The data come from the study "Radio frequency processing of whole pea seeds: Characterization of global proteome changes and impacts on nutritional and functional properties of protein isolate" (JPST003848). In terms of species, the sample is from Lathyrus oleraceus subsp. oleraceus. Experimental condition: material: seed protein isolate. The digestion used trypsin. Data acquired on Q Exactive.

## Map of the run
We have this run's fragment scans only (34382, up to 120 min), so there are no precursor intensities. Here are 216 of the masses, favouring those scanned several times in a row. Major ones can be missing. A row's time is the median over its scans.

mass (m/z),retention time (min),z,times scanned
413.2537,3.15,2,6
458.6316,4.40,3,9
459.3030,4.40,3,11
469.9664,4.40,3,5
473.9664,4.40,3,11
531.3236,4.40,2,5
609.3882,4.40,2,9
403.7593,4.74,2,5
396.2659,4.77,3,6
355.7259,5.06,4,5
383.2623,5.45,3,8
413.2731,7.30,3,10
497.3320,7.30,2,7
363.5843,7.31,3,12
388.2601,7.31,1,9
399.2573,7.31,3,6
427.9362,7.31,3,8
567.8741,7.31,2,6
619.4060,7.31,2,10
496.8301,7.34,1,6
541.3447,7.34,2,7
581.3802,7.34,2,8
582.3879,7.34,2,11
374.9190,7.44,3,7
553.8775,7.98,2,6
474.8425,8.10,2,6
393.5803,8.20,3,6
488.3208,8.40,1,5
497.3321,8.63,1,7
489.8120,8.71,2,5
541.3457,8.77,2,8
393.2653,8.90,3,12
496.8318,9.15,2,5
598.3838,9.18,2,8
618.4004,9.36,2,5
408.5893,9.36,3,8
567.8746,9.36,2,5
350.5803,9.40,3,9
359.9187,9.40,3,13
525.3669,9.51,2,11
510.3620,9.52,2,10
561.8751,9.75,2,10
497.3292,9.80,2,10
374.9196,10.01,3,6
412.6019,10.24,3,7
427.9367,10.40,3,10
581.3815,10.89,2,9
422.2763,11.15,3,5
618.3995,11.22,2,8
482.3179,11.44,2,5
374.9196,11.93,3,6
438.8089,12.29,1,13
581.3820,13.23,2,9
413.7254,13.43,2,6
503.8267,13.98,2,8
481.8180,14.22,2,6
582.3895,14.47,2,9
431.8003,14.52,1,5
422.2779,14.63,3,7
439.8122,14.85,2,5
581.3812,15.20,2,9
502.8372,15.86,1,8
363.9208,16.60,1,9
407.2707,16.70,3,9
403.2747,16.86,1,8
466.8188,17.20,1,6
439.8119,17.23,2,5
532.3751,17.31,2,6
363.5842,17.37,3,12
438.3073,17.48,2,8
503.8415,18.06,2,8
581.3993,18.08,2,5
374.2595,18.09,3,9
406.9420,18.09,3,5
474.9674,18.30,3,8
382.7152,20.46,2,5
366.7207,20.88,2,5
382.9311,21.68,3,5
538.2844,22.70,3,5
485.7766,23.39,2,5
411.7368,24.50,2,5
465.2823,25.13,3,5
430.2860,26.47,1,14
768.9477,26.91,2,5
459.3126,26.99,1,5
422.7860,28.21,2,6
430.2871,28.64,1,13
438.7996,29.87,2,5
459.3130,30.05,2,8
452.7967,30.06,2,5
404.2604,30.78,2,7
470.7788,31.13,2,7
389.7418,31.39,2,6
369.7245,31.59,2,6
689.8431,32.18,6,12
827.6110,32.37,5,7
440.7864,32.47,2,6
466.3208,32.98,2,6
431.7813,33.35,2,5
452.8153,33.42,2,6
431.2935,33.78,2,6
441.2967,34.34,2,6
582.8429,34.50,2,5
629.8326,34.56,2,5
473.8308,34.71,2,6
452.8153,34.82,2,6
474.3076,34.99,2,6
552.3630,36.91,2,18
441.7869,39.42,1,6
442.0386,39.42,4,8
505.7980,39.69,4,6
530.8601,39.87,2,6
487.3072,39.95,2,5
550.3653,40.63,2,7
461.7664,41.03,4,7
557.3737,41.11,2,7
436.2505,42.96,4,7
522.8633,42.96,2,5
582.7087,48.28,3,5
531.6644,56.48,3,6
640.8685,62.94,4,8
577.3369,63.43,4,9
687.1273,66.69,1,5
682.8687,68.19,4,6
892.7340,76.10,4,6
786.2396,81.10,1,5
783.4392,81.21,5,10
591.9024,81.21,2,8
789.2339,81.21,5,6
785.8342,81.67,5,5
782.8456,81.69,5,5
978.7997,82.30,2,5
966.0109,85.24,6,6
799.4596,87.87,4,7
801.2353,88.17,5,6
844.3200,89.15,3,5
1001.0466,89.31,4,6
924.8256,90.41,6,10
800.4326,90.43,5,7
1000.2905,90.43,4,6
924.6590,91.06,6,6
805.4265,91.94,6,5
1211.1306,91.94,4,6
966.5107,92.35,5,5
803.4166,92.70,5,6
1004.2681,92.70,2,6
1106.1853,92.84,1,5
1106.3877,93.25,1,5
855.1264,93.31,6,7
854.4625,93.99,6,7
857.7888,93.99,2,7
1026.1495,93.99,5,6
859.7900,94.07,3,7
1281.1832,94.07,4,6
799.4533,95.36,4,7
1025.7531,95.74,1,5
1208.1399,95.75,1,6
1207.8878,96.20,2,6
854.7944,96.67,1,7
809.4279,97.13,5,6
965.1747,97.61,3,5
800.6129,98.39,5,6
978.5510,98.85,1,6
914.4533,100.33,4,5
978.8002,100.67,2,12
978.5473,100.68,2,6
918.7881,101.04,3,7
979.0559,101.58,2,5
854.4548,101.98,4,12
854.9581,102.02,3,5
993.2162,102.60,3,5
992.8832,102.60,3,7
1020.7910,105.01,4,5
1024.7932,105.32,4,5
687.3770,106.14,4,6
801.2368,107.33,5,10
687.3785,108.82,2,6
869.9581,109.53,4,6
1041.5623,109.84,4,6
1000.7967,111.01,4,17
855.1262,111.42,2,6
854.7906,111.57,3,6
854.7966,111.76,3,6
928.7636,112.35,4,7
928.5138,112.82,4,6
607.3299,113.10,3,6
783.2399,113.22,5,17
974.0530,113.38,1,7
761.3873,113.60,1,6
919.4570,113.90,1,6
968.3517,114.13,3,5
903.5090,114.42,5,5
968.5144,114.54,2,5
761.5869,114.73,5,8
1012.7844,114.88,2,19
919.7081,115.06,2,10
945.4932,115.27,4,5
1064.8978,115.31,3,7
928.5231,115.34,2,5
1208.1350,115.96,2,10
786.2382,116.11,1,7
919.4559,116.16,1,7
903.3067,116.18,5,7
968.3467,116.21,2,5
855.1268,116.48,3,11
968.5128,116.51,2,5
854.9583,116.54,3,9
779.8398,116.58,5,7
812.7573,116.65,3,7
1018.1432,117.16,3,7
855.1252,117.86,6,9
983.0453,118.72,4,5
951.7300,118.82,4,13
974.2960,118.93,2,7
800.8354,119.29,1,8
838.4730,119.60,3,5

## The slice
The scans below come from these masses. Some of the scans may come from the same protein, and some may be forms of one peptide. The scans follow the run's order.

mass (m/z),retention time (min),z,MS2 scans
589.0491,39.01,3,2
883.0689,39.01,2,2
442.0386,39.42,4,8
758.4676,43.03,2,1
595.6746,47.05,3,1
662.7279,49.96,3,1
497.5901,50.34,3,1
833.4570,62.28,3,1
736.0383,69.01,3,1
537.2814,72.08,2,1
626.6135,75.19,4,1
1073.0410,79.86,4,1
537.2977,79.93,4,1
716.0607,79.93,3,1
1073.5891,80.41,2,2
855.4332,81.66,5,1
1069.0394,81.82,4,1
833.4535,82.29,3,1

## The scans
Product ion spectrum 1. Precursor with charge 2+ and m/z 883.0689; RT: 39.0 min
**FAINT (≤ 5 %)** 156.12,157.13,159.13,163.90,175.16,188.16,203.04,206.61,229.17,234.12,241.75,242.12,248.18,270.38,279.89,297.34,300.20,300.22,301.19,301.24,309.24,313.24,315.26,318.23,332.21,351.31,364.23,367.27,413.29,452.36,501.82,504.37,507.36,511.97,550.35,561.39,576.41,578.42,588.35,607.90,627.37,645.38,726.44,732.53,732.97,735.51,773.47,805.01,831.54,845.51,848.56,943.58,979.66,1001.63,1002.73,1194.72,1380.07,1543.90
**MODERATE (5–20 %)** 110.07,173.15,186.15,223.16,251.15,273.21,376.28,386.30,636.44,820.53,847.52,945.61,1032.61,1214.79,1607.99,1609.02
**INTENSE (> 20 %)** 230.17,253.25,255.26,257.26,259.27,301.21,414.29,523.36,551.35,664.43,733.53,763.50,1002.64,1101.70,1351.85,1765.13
Fragment assignments:
- 551.35: b3
- 230.17: intact tag
- 414.29: b2
- 301.21: b1
- 1765.13: p
- 1002.64: y5
- 733.53: y2
- 1101.70: y6
- 664.43: b4
- 523.36: a3
- 763.50: b5
- 1351.85: y8
- 945.61: y4
- 386.30: a2
- 273.21: a1
- 636.44: a4
- 1214.79: y7
- 376.28: y1
- 1032.61: b8
- 251.15: int LH
- 223.16: int LH-CO
- 110.07: imm(H)
- 820.53: b6
- 364.23: int LHI
- 831.54: y3-NH3
- 848.56: y3
- 607.90: y7++
- 627.37: int GPDK[TMT6plex]
- 735.51: a5
- 501.82: y5++
- 732.97: y9++
Plausible peptides:
1. [TMT6plex]-ALHIVGPDK[TMT6plex]K[TMT6plex], probability 99%

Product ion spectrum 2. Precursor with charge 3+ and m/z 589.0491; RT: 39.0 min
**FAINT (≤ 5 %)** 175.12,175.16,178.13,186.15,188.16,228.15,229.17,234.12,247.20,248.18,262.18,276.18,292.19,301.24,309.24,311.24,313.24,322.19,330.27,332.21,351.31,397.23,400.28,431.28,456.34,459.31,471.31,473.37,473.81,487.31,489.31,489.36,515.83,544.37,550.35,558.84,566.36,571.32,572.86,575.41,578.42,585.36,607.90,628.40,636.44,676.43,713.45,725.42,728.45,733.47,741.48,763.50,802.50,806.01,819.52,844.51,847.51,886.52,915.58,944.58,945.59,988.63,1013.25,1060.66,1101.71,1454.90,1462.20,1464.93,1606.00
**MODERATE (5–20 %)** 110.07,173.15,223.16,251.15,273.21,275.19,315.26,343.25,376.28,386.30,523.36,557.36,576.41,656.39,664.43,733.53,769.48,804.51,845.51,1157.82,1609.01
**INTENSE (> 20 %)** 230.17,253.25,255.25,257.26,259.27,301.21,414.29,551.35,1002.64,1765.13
The same neutral mass as scan 1, in a different charge state and at about the same time. Shared peaks include that scan's b3, b4, b5, y1, y2, y5, y6 and y7++.
Fragment assignments:
- 230.17: intact tag
- 551.35: b3
- 414.29: b2
- 1765.13: p
- 301.21: b1
- 1002.64: y5
- 273.21: a1
- 733.53: y2
- 376.28: y1
- 110.07: imm(H)
- 664.43: b4
- 523.36: a3
- 386.30: a2
- 763.50: b5
- 1101.71: y6
- 276.18: b3++
- 1464.93: y9
- 607.90: y7++
- 676.43: y8++
- 636.44: a4
Plausible peptides:
1. [TMT6plex]-ALHIVGPDK[TMT6plex]K[TMT6plex], probability 99%

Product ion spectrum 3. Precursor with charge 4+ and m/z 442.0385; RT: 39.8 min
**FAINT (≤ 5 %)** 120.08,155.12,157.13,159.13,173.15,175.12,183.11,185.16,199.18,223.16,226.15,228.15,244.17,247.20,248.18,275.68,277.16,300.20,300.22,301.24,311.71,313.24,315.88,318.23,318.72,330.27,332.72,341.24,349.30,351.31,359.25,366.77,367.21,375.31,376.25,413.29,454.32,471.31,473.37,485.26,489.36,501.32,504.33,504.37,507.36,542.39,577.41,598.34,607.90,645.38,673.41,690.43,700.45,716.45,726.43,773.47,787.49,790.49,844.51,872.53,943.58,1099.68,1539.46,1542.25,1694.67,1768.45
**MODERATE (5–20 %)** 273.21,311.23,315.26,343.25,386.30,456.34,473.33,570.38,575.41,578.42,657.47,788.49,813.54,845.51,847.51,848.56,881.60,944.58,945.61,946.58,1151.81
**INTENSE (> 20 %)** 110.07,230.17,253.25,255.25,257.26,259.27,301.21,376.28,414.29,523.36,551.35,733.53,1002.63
The same neutral mass as scan 2, in a different charge state. Shared peaks include scan 2's b1, b2, b3, y1, y2, y5 and y7++.
Fragment assignments:
- 414.29: b2
- 551.35: b3
- 110.07: imm(H)
- 230.17: intact tag
- 301.21: b1
- 1002.63: y5
- 523.36: a3
- 733.53: y2
- 376.28: y1
- 386.30: a2
- 848.56: y3
- 273.21: a1
- 945.61: y4
- 607.90: y7++
- 315.88: y4+++
- 332.72: b4++
- 359.25: y1-NH3
Plausible peptides:
1. [TMT6plex]-ALHIVGPDK[TMT6plex]K[TMT6plex], probability 99%

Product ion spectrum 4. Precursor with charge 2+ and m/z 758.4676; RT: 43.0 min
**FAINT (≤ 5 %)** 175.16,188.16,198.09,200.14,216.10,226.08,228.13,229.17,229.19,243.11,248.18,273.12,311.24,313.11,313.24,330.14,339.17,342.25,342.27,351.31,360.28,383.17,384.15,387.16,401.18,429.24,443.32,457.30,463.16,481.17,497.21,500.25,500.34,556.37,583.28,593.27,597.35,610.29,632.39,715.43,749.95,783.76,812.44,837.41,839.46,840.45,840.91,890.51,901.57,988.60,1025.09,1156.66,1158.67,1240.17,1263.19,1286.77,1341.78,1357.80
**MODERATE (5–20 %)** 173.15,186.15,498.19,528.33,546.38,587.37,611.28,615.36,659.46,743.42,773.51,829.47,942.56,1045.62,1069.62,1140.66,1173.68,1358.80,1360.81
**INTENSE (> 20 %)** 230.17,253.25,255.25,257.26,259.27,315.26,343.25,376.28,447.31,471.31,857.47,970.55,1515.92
Fragment assignments:
- 230.17: intact tag
- 1515.92: p
- 857.47: b6
- 447.31: y2
- 343.25: b1
- 376.28: y1
- 315.26: a1
- 970.55: b7
- 471.31: b2
- 546.38: y3
- 743.42: b5
- 1069.62: b8
- 1045.62: y8
- 615.36: b4
- 942.56: a7
- 773.51: y5
- 528.33: b3
- 1173.68: y9
- 587.37: a4
- 1140.66: b9
- 829.47: a6
- 659.46: y4
- 1156.66: y9-NH3
- 988.60: y7
- 749.95: p-NH3++
- 443.32: a2
- 715.43: a5
- 387.16: int GSQN
- 273.12: int QGS
- 901.57: y6
- 840.45: b6-NH3
- 597.35: b4-H2O
- 330.14: int SQN
- 839.46: b6-H2O
- 500.34: a3
- 401.18: int QGSQ
Plausible peptides:
1. [TMT6plex]-IQGSQNIVAK[TMT6plex], probability 99%

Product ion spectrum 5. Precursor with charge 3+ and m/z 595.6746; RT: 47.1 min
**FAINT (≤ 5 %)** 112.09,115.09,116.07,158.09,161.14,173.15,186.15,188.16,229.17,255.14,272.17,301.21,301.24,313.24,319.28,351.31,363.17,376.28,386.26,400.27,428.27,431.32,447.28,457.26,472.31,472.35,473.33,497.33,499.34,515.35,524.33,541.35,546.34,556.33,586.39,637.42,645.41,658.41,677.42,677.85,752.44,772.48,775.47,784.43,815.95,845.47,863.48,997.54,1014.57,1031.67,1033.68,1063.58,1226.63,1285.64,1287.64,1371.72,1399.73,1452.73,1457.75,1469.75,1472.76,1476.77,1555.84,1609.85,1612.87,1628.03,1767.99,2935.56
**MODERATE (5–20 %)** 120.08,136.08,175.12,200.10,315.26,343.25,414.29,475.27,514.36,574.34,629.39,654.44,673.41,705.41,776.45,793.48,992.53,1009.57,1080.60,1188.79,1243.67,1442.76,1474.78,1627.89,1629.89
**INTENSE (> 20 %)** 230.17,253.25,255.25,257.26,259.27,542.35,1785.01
Fragment assignments:
- 230.17: intact tag
- 1785.01: p
- 542.35: b3
- 1442.76: y10
- 136.08: imm(Y)
- 315.26: a1
- 343.25: b1
- 414.29: b2
- 793.48: y4
- 175.12: y1
- 1243.67: y8
- 705.41: b4
- 1080.60: y7
- 776.45: b5
- 992.53: b7
- 120.08: imm(F)
- 1009.57: y6
- 629.39: y3-NH3
- 514.36: a3
- 863.48: b6
- 1371.72: y9
- 677.42: a4
- 1226.63: y8-NH3
- 112.09: imm(R-NH3)
- 845.47: b6-H2O
- 363.17: int AQY
- 515.35: y2-NH3
- 158.09: y1-NH3
- 1063.58: y7-NH3
- 677.85: y9-NH3++
Plausible peptides:
1. [TMT6plex]-IAQYASEFNK[TMT6plex]R, probability 99%

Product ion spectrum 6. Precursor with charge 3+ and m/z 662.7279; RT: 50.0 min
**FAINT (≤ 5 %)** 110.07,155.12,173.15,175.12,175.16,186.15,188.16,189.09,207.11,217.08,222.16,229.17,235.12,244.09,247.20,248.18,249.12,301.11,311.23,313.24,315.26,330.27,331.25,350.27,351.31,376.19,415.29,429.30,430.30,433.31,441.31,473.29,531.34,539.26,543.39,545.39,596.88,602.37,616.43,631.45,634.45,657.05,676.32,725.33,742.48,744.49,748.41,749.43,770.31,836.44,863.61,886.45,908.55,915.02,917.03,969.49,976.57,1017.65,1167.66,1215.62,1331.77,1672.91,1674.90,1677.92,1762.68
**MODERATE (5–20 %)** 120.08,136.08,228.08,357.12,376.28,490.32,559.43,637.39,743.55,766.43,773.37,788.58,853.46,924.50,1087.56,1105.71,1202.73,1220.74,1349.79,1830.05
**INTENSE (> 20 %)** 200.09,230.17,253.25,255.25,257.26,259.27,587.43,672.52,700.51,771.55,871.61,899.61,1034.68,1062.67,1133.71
Fragment assignments:
- 899.61: b4
- 230.17: intact tag
- 771.55: b3
- 871.61: a4
- 587.43: b1
- 1034.68: a5
- 1062.67: b5
- 1133.71: b6
- 700.51: b2
- 672.52: a2
- 743.55: a3
- 559.43: a1
- 376.28: y1
- 490.32: y2
- 853.46: y5
- 637.39: y3
- 1220.74: b7
- 1349.79: b8
- 924.50: y6
- 136.08: imm(Y)
- 766.43: y4
- 120.08: imm(F)
- 1087.56: y7
- 1105.71: a6
- 1202.73: b7-H2O
- 1331.77: b8-H2O
- 1215.62: y8
- 473.29: y2-NH3
- 217.08: int SE
- 189.09: int SE-CO
- 748.41: y4-H2O
- 657.05: p-NH3+++
Plausible peptides:
1. [TMT6plex]-K[TMT6plex]IAQYASEFNK[TMT6plex], probability 99%

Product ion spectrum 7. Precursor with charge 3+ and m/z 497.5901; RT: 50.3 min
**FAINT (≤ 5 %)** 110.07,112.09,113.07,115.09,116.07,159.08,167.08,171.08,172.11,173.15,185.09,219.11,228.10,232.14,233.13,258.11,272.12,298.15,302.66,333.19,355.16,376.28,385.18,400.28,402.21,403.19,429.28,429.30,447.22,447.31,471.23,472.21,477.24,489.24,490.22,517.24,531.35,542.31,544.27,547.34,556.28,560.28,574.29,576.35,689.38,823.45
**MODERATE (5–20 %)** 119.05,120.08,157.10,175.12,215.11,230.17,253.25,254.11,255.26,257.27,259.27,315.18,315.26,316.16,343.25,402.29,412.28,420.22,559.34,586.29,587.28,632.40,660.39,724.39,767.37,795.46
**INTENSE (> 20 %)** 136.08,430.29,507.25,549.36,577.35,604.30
Fragment assignments:
- 577.35: b3
- 430.29: b2
- 136.08: imm(Y)
- 604.30: y6
- 549.36: a3
- 507.25: y5
- 660.39: b4-CH4SO
- 120.08: imm(F)
- 343.25: b1
- 230.17: intact tag
- 559.34: b3-H2O
- 724.39: b4
- 420.22: y4
- 412.28: b2-H2O
- 315.18: y3-H2O
- 175.12: y1
- 315.26: a1
- 767.37: y7
- 586.29: y6-H2O
- 402.29: a2
- 215.11: y2-NH3
- 587.28: y6-NH3
- 157.10: int PS-CO
- 254.11: int PSS-H2O
- 316.16: y3-NH3
- 185.09: int PS
- 333.19: y3
- 232.14: y2
- 489.24: y5-H2O
- 302.66: y6++
- 167.08: int PS-H2O
- 490.22: y5-NH3
- 112.09: imm(R-NH3)
- 403.19: y4-NH3
- 272.12: int PSS
- 823.45: b5-CH4SO
- 159.08: int TG
- 402.21: y4-H2O
Plausible peptides:
1. [TMT6plex]-LSFM[Oxidation]YPSSTGR, probability 99%

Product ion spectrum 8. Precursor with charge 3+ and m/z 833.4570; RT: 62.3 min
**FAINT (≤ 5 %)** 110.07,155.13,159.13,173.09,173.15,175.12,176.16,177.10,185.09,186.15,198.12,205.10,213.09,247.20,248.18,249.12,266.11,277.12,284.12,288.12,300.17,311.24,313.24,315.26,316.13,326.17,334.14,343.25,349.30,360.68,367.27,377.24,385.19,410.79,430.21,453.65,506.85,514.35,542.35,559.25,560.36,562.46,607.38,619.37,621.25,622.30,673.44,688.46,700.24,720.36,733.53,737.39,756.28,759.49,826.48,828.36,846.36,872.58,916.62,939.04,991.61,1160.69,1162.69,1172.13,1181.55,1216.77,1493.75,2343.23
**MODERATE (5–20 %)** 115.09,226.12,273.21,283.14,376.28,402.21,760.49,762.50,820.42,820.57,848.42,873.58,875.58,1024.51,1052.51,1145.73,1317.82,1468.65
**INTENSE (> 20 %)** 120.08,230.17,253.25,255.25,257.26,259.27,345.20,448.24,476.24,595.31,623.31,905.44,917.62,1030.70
Fragment assignments:
- 917.62: y4
- 623.31: b3
- 1030.70: y5
- 230.17: intact tag
- 476.24: b2
- 345.20: b1
- 905.44: b6
- 595.31: a3
- 120.08: imm(F)
- 448.24: a2
- 848.42: b5
- 376.28: y1
- 226.12: int PQ
- 1145.73: y6
- 1468.65: b11
- 1317.82: y8
- 283.14: int PQG
- 820.42: a5
- 820.57: y3
- 1024.51: a7
- 1052.51: b7
- 733.53: y2
- 430.21: int FPQG
- 205.10: int GF
- 177.10: int GF-CO
- 559.25: int PQGFE
- 1216.77: y7
- 277.12: int FE
- 288.12: int TAD
- 720.36: b4
- 1181.55: b8
- 198.12: int PQ-CO
- 334.14: int GFE
- 542.35: int PSK[TMT6plex]
- 506.85: y5-H2O++
- 173.09: int TA
- 185.09: int PS
- 326.17: int DLP
- 249.12: int FE-CO
- 367.27: y2++
- 410.79: y3++
- 316.13: int GFE-H2O
Plausible peptides:
1. [TMT6plex]-DMFPQGFETADLPSK[TMT6plex]K[TMT6plex], probability 99%

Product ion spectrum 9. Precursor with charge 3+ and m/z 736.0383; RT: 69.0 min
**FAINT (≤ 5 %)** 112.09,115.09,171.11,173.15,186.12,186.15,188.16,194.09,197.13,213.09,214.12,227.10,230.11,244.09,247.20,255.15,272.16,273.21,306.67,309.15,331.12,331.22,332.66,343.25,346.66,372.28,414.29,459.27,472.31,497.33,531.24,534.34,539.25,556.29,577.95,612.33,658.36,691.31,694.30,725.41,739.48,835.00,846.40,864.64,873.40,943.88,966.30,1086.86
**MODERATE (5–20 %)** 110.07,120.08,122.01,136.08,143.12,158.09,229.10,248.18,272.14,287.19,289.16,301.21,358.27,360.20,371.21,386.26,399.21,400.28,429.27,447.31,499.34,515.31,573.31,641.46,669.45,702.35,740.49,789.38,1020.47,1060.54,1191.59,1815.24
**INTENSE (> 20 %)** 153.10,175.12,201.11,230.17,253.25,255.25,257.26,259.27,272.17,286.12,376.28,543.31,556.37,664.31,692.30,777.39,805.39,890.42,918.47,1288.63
Fragment assignments:
- 692.30: b4
- 543.31: b3
- 805.39: b5
- 230.17: intact tag
- 918.47: b6
- 777.39: a5
- 1288.63: y12
- 890.42: y8
- 664.31: a4
- 286.12: int PMG
- 175.12: y1
- 429.27: b2
- 789.38: y7
- 1060.54: y10
- 301.21: b1
- 573.31: y5
- 702.35: y6
- 158.09: y1-NH3
- 360.20: y3
- 515.31: a3
- 1191.59: y11
- 272.14: y2-NH3
- 399.21: int LPMG
- 289.16: y2
- 331.12: int SEN
- 873.40: y8-NH3
- 273.21: a1
- 272.16: int GIT
- 112.09: imm(R-NH3)
- 556.29: y5-NH3
- 459.27: y4
Plausible peptides:
1. [+229.1629]-AQNC[+45.9877]LLPMGITSENVANR, probability 90%

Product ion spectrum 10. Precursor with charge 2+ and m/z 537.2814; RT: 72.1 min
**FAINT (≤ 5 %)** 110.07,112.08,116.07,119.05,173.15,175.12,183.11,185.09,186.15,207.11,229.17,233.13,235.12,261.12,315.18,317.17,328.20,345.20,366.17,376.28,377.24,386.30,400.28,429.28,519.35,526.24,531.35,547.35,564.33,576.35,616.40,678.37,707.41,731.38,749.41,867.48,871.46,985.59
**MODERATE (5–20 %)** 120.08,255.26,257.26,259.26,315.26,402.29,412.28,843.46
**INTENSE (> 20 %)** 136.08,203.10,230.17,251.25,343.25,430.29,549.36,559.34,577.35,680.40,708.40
Against scan 7, the neutral mass is about 417.20 Da lighter. Recurring here: scan 7's b1, b2 and b3.
Fragment assignments:
- 577.35: b3
- 203.10: y2
- 430.29: b2
- 549.36: a3
- 136.08: imm(Y)
- 708.40: b4
- 230.17: intact tag
- 343.25: b1
- 680.40: a4
- 559.34: b3-H2O
- 315.26: a1
- 412.28: b2-H2O
- 843.46: a5
- 402.29: a2
- 120.08: imm(F)
- 185.09: y2-H2O
- 871.46: b5
- 233.13: int YP-CO
- 261.12: int YP
- 366.17: y3
Plausible peptides:
1. [TMT6plex]-LSFMYPS, probability 90%

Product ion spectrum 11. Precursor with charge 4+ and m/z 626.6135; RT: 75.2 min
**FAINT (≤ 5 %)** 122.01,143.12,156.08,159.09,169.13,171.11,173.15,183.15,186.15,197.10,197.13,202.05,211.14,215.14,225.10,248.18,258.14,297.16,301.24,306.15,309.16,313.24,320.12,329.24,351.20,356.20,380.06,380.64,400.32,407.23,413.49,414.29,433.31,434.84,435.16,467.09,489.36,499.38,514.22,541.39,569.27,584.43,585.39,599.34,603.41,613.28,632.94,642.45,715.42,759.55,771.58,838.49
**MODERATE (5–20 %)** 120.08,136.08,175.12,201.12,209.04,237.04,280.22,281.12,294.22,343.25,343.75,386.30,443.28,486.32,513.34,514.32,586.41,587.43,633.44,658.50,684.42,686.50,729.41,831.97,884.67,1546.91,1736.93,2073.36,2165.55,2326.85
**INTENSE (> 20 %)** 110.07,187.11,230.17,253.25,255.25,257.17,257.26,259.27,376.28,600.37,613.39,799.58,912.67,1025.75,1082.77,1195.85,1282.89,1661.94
Fragment assignments:
- 1082.77: b6
- 376.28: y1
- 799.58: b3
- 912.67: b4
- 230.17: intact tag
- 1025.75: b5
- 1661.94: b11
- 600.37: y3
- 1195.85: b7
- 110.07: imm(H)
- 257.17: y2++
- 1282.89: b8
- 513.34: y2
- 1546.91: b10
- 343.75: b2++
- 658.50: a2
- 729.41: y4
- 294.22: b1++
- 884.67: a4
- 587.43: b1
- 201.12: int LS
- 209.04: int SC[+45.9877]-CO
- 237.04: int SC[+45.9877]
- 686.50: b2
- 467.09: int SC[+45.9877]DD
- 171.11: int LG
- 380.06: int C[+45.9877]DD
- 771.58: a3
- 225.10: int SH
- 356.20: y4-H2O++
- 632.94: b8-H2O++
- 197.10: int SH-CO
- 258.14: int GLS
- 143.12: int LG-CO
Plausible peptides:
1. [+229.1629]-K[+229.1629]VLLLGLSC[+45.9877]DDLESHK[+229.1629], probability 90%

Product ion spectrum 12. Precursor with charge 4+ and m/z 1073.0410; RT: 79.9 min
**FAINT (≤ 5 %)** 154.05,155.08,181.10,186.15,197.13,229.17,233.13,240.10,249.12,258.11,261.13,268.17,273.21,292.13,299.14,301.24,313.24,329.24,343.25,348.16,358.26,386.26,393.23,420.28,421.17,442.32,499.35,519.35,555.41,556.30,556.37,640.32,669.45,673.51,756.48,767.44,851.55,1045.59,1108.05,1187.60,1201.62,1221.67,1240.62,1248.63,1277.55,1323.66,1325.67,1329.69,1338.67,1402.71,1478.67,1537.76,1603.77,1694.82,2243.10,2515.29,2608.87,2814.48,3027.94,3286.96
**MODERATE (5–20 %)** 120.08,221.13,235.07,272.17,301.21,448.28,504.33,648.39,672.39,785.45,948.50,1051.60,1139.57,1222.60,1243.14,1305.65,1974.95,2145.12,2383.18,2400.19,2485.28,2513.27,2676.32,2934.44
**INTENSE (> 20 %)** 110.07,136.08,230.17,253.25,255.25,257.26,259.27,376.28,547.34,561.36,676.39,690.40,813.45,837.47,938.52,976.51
Fragment assignments:
- 813.45: b5
- 676.39: b4
- 561.36: y3
- 230.17: intact tag
- 976.51: b6
- 376.28: y1
- 938.52: y6
- 690.40: y4
- 837.47: y5
- 136.08: imm(Y)
- 110.07: imm(H)
- 547.34: b3
- 2400.19: b19
- 448.28: b2
- 301.21: b1
- 1139.57: b7
- 2513.27: b20
- 1222.60: b8-H2O
- 2676.32: b21
- 120.08: imm(F)
- 672.39: y4-H2O
- 785.45: a5
- 504.33: y2
- 1974.95: b14
- 1051.60: y7
- 2485.28: a20
- 648.39: a4
- 235.07: int SM[Oxidation]
- 221.13: int TF-CO
- 249.12: int TF
- 519.35: a3
- 273.21: a1
- 1240.62: b8
- 358.26: y1-H2O
- 1402.71: b22++
- 292.13: int YQ
- 420.28: a2
- 258.11: int QE
- 1338.67: b21++
- 1221.67: y9-CH4SO
- 421.17: int YQE
- 1323.66: b9-H2O
- 1248.63: b20-NH3++
- 268.17: int PGL
- 261.13: int M[Oxidation]L
- 1603.77: b11
- 348.16: int SM[Oxidation]L
- 233.13: int M[Oxidation]L-CO
- 240.10: int QE-H2O
- 155.08: int PG
Plausible peptides:
1. [TMT6plex]-AFVEHYYTTFDTNRPGLASLYQEASM[Oxidation]LTFEGQK[TMT6plex], probability 99%

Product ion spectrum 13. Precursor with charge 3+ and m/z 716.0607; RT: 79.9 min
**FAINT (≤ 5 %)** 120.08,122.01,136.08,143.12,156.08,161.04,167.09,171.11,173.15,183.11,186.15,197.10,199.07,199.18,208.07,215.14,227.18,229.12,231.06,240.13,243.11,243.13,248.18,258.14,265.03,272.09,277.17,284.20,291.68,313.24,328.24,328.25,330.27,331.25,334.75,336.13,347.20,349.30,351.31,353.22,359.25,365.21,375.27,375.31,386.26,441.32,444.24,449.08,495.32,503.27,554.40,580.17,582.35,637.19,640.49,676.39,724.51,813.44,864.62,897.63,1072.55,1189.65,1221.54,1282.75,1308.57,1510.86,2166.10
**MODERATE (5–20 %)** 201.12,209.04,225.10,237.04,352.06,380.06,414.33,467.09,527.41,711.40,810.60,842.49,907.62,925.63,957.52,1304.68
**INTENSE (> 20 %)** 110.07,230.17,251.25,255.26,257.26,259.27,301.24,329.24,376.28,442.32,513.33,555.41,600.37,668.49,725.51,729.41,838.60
Compared with scan 11, the neutral mass is about 357.26 Da lighter. Recurring here: scan 11's y1, y2, y3 and y4. Moved by the same mass: scan 11's b2 to 329.24 (b1 here), b3 to 442.32 (b2 here), b4 to 555.41 (b3 here), b5 to 668.49 (b4 here), b6 to 725.51 (b5 here).
Fragment assignments:
- 725.51: b5
- 555.41: b3
- 376.28: y1
- 442.32: b2
- 513.33: y2
- 230.17: intact tag
- 600.37: y3
- 668.49: b4
- 329.24: b1
- 838.60: b6
- 729.41: y4
- 110.07: imm(H)
- 301.24: a1
- 711.40: y4-H2O
- 1304.68: b10
- 925.63: b7
- 467.09: int SC[+45.9877]DD
- 209.04: int SC[+45.9877]-CO
- 225.10: int SH
- 842.49: y5
- 237.04: int SC[+45.9877]
- 527.41: a3
- 352.06: int SC[+45.9877]D
- 201.12: int LS
- 380.06: int C[+45.9877]DD
- 957.52: y6
- 907.62: b7-H2O
- 810.60: a6
- 414.33: a2
- 240.13: int GLS-H2O
- 1072.55: y7
- 143.12: int LG-CO
- 265.03: int C[+45.9877]D
- 284.20: int LLG
- 495.32: y2-H2O
- 640.49: a4
- 227.18: int LL
- 199.18: int LL-CO
- 171.11: int LG
- 197.10: int SH-CO
- 1308.57: y9
- 291.68: y3-H2O++
- 258.14: int GLS
- 215.14: int LE-CO
- 1189.65: b9
- 229.12: int DL
- 582.35: y3-H2O
- 365.21: y4++
- 243.13: int LE
- 897.63: a7
- 359.25: y1-NH3
- 1221.54: y8
- 183.11: int LS-H2O
- 231.06: int DD
Plausible peptides:
1. [+229.1629]-VLLLGLSC[+45.9877]DDLESHK[+229.1629], probability 90%

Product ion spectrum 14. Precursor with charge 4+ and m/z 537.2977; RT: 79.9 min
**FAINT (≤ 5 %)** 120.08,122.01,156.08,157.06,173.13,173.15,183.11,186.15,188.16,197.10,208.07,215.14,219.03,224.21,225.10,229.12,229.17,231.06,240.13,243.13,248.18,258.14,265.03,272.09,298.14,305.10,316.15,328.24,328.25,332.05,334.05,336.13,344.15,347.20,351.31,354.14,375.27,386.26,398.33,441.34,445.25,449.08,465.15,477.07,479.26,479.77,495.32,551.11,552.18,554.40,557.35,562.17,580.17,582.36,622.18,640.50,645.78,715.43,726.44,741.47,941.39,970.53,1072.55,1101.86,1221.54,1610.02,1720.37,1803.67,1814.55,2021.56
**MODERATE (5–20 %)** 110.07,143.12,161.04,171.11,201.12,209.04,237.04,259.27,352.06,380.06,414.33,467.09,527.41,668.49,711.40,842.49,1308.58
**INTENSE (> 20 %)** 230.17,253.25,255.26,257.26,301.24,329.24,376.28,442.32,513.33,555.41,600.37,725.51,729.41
Same neutral mass as scan 13, at another charge and at about the same time. Shared peaks include that scan's y1, y2, y3, y4, y5, y7, y8 and y9.
Fragment assignments:
- 555.41: b3
- 442.32: b2
- 376.28: y1
- 600.37: y3
- 230.17: intact tag
- 329.24: b1
- 513.33: y2
- 725.51: b5
- 729.41: y4
- 301.24: a1
- 668.49: b4
- 143.12: int LG-CO
- 711.40: y4-H2O
- 380.06: int C[+45.9877]DD
- 209.04: int SC[+45.9877]-CO
- 527.41: a3
- 842.49: y5
- 110.07: imm(H)
- 467.09: int SC[+45.9877]DD
- 201.12: int LS
- 237.04: int SC[+45.9877]
- 414.33: a2
- 1308.58: y9
- 352.06: int SC[+45.9877]D
- 171.11: int LG
- 225.10: int SH
- 265.03: int C[+45.9877]D
- 231.06: int DD
- 1221.54: y8
- 582.36: y3-H2O
- 243.13: int LE
- 240.13: int GLS-H2O
- 229.12: int DL
- 258.14: int GLS
- 215.14: int LE-CO
- 183.11: int LS-H2O
- 344.15: int DDL
- 354.14: int ESH
- 479.26: y6++
- 1072.55: y7
- 640.50: a4
- 219.03: int SC[+45.9877]-H2O
- 336.13: int ESH-H2O
- 495.32: y2-H2O
- 465.15: int LSC[+45.9877]D
- 173.13: int LS-CO
- 334.05: int SC[+45.9877]D-H2O
- 197.10: int SH-CO
- 645.78: y9-H2O++
Plausible peptides:
1. [+229.1629]-VLLLGLSC[+45.9877]DDLESHK[+229.1629], probability 90%

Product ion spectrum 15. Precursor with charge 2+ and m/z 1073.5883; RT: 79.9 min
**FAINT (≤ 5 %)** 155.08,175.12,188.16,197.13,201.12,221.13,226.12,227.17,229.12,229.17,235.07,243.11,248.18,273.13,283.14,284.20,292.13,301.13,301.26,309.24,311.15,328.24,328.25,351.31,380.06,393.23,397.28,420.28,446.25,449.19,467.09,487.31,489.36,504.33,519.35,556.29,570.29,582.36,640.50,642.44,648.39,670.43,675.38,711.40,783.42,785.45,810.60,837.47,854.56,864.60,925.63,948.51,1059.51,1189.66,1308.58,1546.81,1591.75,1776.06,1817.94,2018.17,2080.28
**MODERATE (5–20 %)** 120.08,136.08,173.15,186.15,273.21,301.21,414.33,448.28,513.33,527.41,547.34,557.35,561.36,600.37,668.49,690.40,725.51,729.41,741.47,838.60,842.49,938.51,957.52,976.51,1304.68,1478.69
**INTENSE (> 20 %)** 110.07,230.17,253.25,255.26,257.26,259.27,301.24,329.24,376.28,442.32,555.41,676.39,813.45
Same neutral mass as scan 14, at another charge and at about the same time. Recurring here: that scan's b4, b5, y1, y2, y3, y4, y5 and y9.
Fragment assignments:
- 230.17: intact tag
- 442.32: b2
- 329.24: b1
- 555.41: b3
- 376.28: y1
- 301.24: a1
- 110.07: imm(H)
- 600.37: y3
- 725.51: b5
- 513.33: y2
- 668.49: b4
- 842.49: y5
- 1478.69: y11
- 414.33: a2
- 527.41: a3
- 1304.68: b10
- 957.52: y6
- 729.41: y4
- 838.60: b6
- 1591.75: y12
- 1189.66: b9
- 810.60: a6
- 467.09: int SC[+45.9877]DD
- 711.40: y4-H2O
- 925.63: b7
- 640.50: a4
- 1817.94: y14
- 1546.81: b12
- 1308.58: y9
- 582.36: y3-H2O
- 380.06: int C[+45.9877]DD
- 284.20: int LLG
- 397.28: int LLLG
Plausible peptides:
1. [+229.1629]-VLLLGLSC[+45.9877]DDLESHK[+229.1629], probability 90%
Likely co-fragmented peptide: [TMT6plex]-AFVEHYYTTFDTNRPGLASLYQEASM[Oxidation]LTFEGQK[TMT6plex] (4+, m/z 1073.04): b2 448.28, y2 504.33, b3 547.34, y3 561.36, b4 676.39, y4 690.40, b5 813.45, y5 837.47, y6 938.51, b6 976.51

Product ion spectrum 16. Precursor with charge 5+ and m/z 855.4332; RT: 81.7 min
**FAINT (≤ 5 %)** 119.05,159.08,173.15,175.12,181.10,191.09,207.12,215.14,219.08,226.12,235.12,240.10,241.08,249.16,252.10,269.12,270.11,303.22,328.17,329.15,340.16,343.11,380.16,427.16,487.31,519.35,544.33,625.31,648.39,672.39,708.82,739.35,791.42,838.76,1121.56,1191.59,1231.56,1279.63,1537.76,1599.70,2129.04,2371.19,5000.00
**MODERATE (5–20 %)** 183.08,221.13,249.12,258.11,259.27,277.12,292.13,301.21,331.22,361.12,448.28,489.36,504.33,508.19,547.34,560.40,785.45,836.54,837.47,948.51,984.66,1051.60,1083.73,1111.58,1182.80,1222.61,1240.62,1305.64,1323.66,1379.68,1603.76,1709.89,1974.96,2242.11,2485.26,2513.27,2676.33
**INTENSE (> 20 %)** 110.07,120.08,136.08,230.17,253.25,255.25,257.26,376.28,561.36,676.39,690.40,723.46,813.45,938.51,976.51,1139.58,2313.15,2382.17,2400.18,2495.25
Against scan 12, the neutral mass is about 16.01 Da lighter. Recurring here: scan 12's b21, y1, y2, y3, y4, y5, y6 and y7.
Fragment assignments:
- 813.45: b5
- 561.36: y3
- 676.39: b4
- 2400.18: b19
- 376.28: y1
- 976.51: b6
- 136.08: imm(Y)
- 230.17: intact tag
- 2382.17: b19-H2O
- 690.40: y4
- 110.07: imm(H)
- 1139.58: b7
- 2313.15: b18
- 120.08: imm(F)
- 2495.25: b20-H2O
- 938.51: y6
- 837.47: y5
- 2513.27: b20
- 2485.26: a20
- 1222.61: b8-H2O
- 2676.33: b21
- 221.13: int TF-CO
- 1974.96: b14
- 504.33: y2
- 948.51: a6
- 2242.11: b17
- 547.34: b3
- 1603.76: b11
- 249.12: int TF
- 448.28: b2
- 1323.66: b9-H2O
- 1240.62: b8
- 258.11: int QE
- 785.45: a5
- 292.13: int YQ
- 1051.60: y7
- 1111.58: a7
- 301.21: b1
- 277.12: int FE
- 672.39: y4-H2O
- 215.14: int LT
- 1121.56: b17++
- 648.39: a4
- 219.08: int SM
- 544.33: y3-NH3
- 2129.04: b16
- 329.15: int QEA
- 487.31: y2-NH3
- 191.09: int SM-CO
- 519.35: a3
- 1191.59: b19-H2O++
- 240.10: int QE-H2O
Plausible peptides:
1. [TMT6plex]-AFVEHYYTTFDTNRPGLASLYQEASMLTFEGQK[TMT6plex], probability 99%

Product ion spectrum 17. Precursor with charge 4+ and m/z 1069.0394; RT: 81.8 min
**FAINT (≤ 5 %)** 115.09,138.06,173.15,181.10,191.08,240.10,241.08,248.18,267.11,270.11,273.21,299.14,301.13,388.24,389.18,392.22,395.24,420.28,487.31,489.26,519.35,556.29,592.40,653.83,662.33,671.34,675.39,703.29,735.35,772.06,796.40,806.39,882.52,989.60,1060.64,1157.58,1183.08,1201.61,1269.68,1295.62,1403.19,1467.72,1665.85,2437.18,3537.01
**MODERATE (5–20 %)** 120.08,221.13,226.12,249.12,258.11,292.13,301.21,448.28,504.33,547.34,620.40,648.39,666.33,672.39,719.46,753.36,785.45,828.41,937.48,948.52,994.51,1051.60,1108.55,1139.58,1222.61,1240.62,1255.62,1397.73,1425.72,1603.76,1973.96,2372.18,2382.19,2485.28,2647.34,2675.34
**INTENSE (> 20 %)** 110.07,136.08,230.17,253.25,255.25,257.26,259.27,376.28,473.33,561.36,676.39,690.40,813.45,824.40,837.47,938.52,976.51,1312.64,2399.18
The same neutral mass as scan 16, in a different charge state and at about the same time. The peaks in common include that scan's b11, y1, y2, y3, y4, y5, y6 and y7.
Fragment assignments:
- 813.45: b5
- 676.39: b4
- 561.36: y3
- 230.17: intact tag
- 376.28: y1
- 976.51: b6
- 938.52: y6
- 136.08: imm(Y)
- 690.40: y4
- 837.47: y5
- 110.07: imm(H)
- 448.28: b2
- 1139.58: b7
- 547.34: b3
- 120.08: imm(F)
- 2382.19: b19-H2O
- 301.21: b1
- 504.33: y2
- 1051.60: y7
- 1222.61: b8-H2O
- 948.52: a6
- 785.45: a5
- 937.48: y14++
- 648.39: a4
- 1603.76: b11
- 672.39: y4-H2O
- 249.12: int TF
- 292.13: int YQ
- 1240.62: b8
- 221.13: int TF-CO
- 258.11: int QE
- 420.28: a2
- 273.21: a1
- 662.33: b9-H2O++
- 487.31: y2-NH3
- 301.13: int HY
- 519.35: a3
- 671.34: b9++
- 240.10: int QE-H2O
- 267.11: int EH
- 1269.68: y9
Plausible peptides:
1. [TMT6plex]-AFVEHYYTTFDTNRPGLASLYQEASMLTFEGQK[TMT6plex], probability 99%

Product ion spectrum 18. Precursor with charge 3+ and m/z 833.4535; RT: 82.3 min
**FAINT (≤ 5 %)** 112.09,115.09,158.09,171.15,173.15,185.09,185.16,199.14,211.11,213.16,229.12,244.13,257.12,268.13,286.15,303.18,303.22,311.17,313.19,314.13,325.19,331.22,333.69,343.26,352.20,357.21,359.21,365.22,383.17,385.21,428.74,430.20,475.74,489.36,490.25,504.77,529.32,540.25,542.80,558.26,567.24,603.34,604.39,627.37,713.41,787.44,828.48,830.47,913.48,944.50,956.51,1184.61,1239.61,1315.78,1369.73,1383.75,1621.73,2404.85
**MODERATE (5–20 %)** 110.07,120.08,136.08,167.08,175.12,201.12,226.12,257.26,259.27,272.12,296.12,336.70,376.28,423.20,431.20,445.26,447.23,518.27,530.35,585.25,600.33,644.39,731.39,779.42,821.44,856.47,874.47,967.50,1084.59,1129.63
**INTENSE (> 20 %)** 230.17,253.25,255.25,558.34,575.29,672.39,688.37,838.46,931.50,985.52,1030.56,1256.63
Fragment assignments:
- 672.39: b4
- 931.50: y10
- 985.52: b7
- 1256.63: b10
- 575.29: y6
- 1030.56: y11
- 688.37: y7
- 558.34: b3
- 230.17: intact tag
- 838.46: b6-H2O
- 967.50: b7-H2O
- 175.12: y1
- 445.26: b2
- 1129.63: y12
- 585.25: int PSEVGD
- 874.47: y9
- 296.12: int PSE-H2O
- 856.47: b6
- 272.12: int VGD
- 530.35: a3
- 226.12: int VGS-H2O
- 167.08: int PS-H2O
- 1084.59: b8
- 201.12: int EV-CO
- 447.23: y4
- 644.39: a4
- 518.27: y5
- 787.44: y8
- 286.15: y2-NH3
- 185.09: int PS
- 331.22: b1
- 314.13: int PSE
- 171.15: int VV-CO
- 229.12: int EV
- 325.19: int LNP
- 558.26: y6-NH3
- 430.20: y4-NH3
- 199.14: int VV
- 158.09: y1-NH3
- 1239.61: b10-NH3
- 112.09: imm(R-NH3)
- 357.21: int GSVL
- 244.13: int VGS
- 213.16: int IV
- 185.16: int IV-CO
- 828.48: a6
- 385.21: int VGDI
- 303.18: y2
- 913.48: y10-H2O
- 428.74: y9-H2O++
- 211.11: int EV-H2O
- 303.22: a1
Plausible peptides:
1. [TMT6plex]-TNLNPSEVGDIVVGSVLGAGSQR, probability 99%

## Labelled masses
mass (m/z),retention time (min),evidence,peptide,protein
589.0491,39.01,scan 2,[TMT6plex]-ALHIVGPDK[TMT6plex]K[TMT6plex],thioredoxin-dependent peroxiredoxin (A0A9D4ZWX1)
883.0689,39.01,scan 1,[TMT6plex]-ALHIVGPDK[TMT6plex]K[TMT6plex],thioredoxin-dependent peroxiredoxin (A0A9D4ZWX1)
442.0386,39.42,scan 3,[TMT6plex]-ALHIVGPDK[TMT6plex]K[TMT6plex],thioredoxin-dependent peroxiredoxin (A0A9D4ZWX1)
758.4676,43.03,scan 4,[TMT6plex]-IQGSQNIVAK[TMT6plex],Nuclear transport factor 2B (A0A9D4WNU8)
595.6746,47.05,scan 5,[TMT6plex]-IAQYASEFNK[TMT6plex]R,thioredoxin-dependent peroxiredoxin (A0A9D4ZWX1)
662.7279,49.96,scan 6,[TMT6plex]-K[TMT6plex]IAQYASEFNK[TMT6plex],thioredoxin-dependent peroxiredoxin (A0A9D4ZWX1)
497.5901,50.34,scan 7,[TMT6plex]-LSFM[Oxidation]YPSSTGR,thioredoxin-dependent peroxiredoxin (A0A9D4ZWX1)
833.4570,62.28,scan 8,[TMT6plex]-DMFPQGFETADLPSK[TMT6plex]K[TMT6plex],thioredoxin-dependent peroxiredoxin (A0A9D4ZWX1)
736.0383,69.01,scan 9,[+229.1629]-AQNC[+45.9877]LLPMGITSENVANR,acetyl-CoA C-acyltransferase (A0A9D4W455)
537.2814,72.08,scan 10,[TMT6plex]-LSFMYPS,thioredoxin-dependent peroxiredoxin (A0A9D4ZWX1)
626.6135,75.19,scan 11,[+229.1629]-K[+229.1629]VLLLGLSC[+45.9877]DDLESHK[+229.1629],thioredoxin-dependent peroxiredoxin (A0A9D4ZWX1)
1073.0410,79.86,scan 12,[TMT6plex]-AFVEHYYTTFDTNRPGLASLYQEASM[Oxidation]LTFEGQK[TMT6plex],Nuclear transport factor 2B (A0A9D4WNU8)
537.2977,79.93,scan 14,[+229.1629]-VLLLGLSC[+45.9877]DDLESHK[+229.1629],thioredoxin-dependent peroxiredoxin (A0A9D4ZWX1)
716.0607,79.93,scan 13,[+229.1629]-VLLLGLSC[+45.9877]DDLESHK[+229.1629],thioredoxin-dependent peroxiredoxin (A0A9D4ZWX1)
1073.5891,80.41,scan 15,[+229.1629]-VLLLGLSC[+45.9877]DDLESHK[+229.1629],thioredoxin-dependent peroxiredoxin (A0A9D4ZWX1)
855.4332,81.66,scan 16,[TMT6plex]-AFVEHYYTTFDTNRPGLASLYQEASMLTFEGQK[TMT6plex],Nuclear transport factor 2B (A0A9D4WNU8)
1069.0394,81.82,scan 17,[TMT6plex]-AFVEHYYTTFDTNRPGLASLYQEASMLTFEGQK[TMT6plex],Nuclear transport factor 2B (A0A9D4WNU8)
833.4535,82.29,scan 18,[TMT6plex]-TNLNPSEVGDIVVGSVLGAGSQR,acetyl-CoA C-acyltransferase (A0A9D4W455)

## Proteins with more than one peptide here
- Scans 1, 2, 3, 5, 6, 7, 8, 10, 11, 13, 14 and 15: 8 peptides of thioredoxin-dependent peroxiredoxin (KIW84_072235, A0A9D4ZWX1). These scans cover residues 62-89, 138-147, 150-160 and 205-220 of its 228 residues.
- Scans 4, 12, 16 and 17: 2 peptides of Nuclear transport factor 2B (KIW84_052903, A0A9D4WNU8). These scans cover residues 9-51 of its 123 residues.
- Scans 9 and 18: 2 peptides of acetyl-CoA C-acyltransferase (KIW84_061310, A0A9D4W455). These scans cover residues 93-115 and 192-209 of its 464 residues.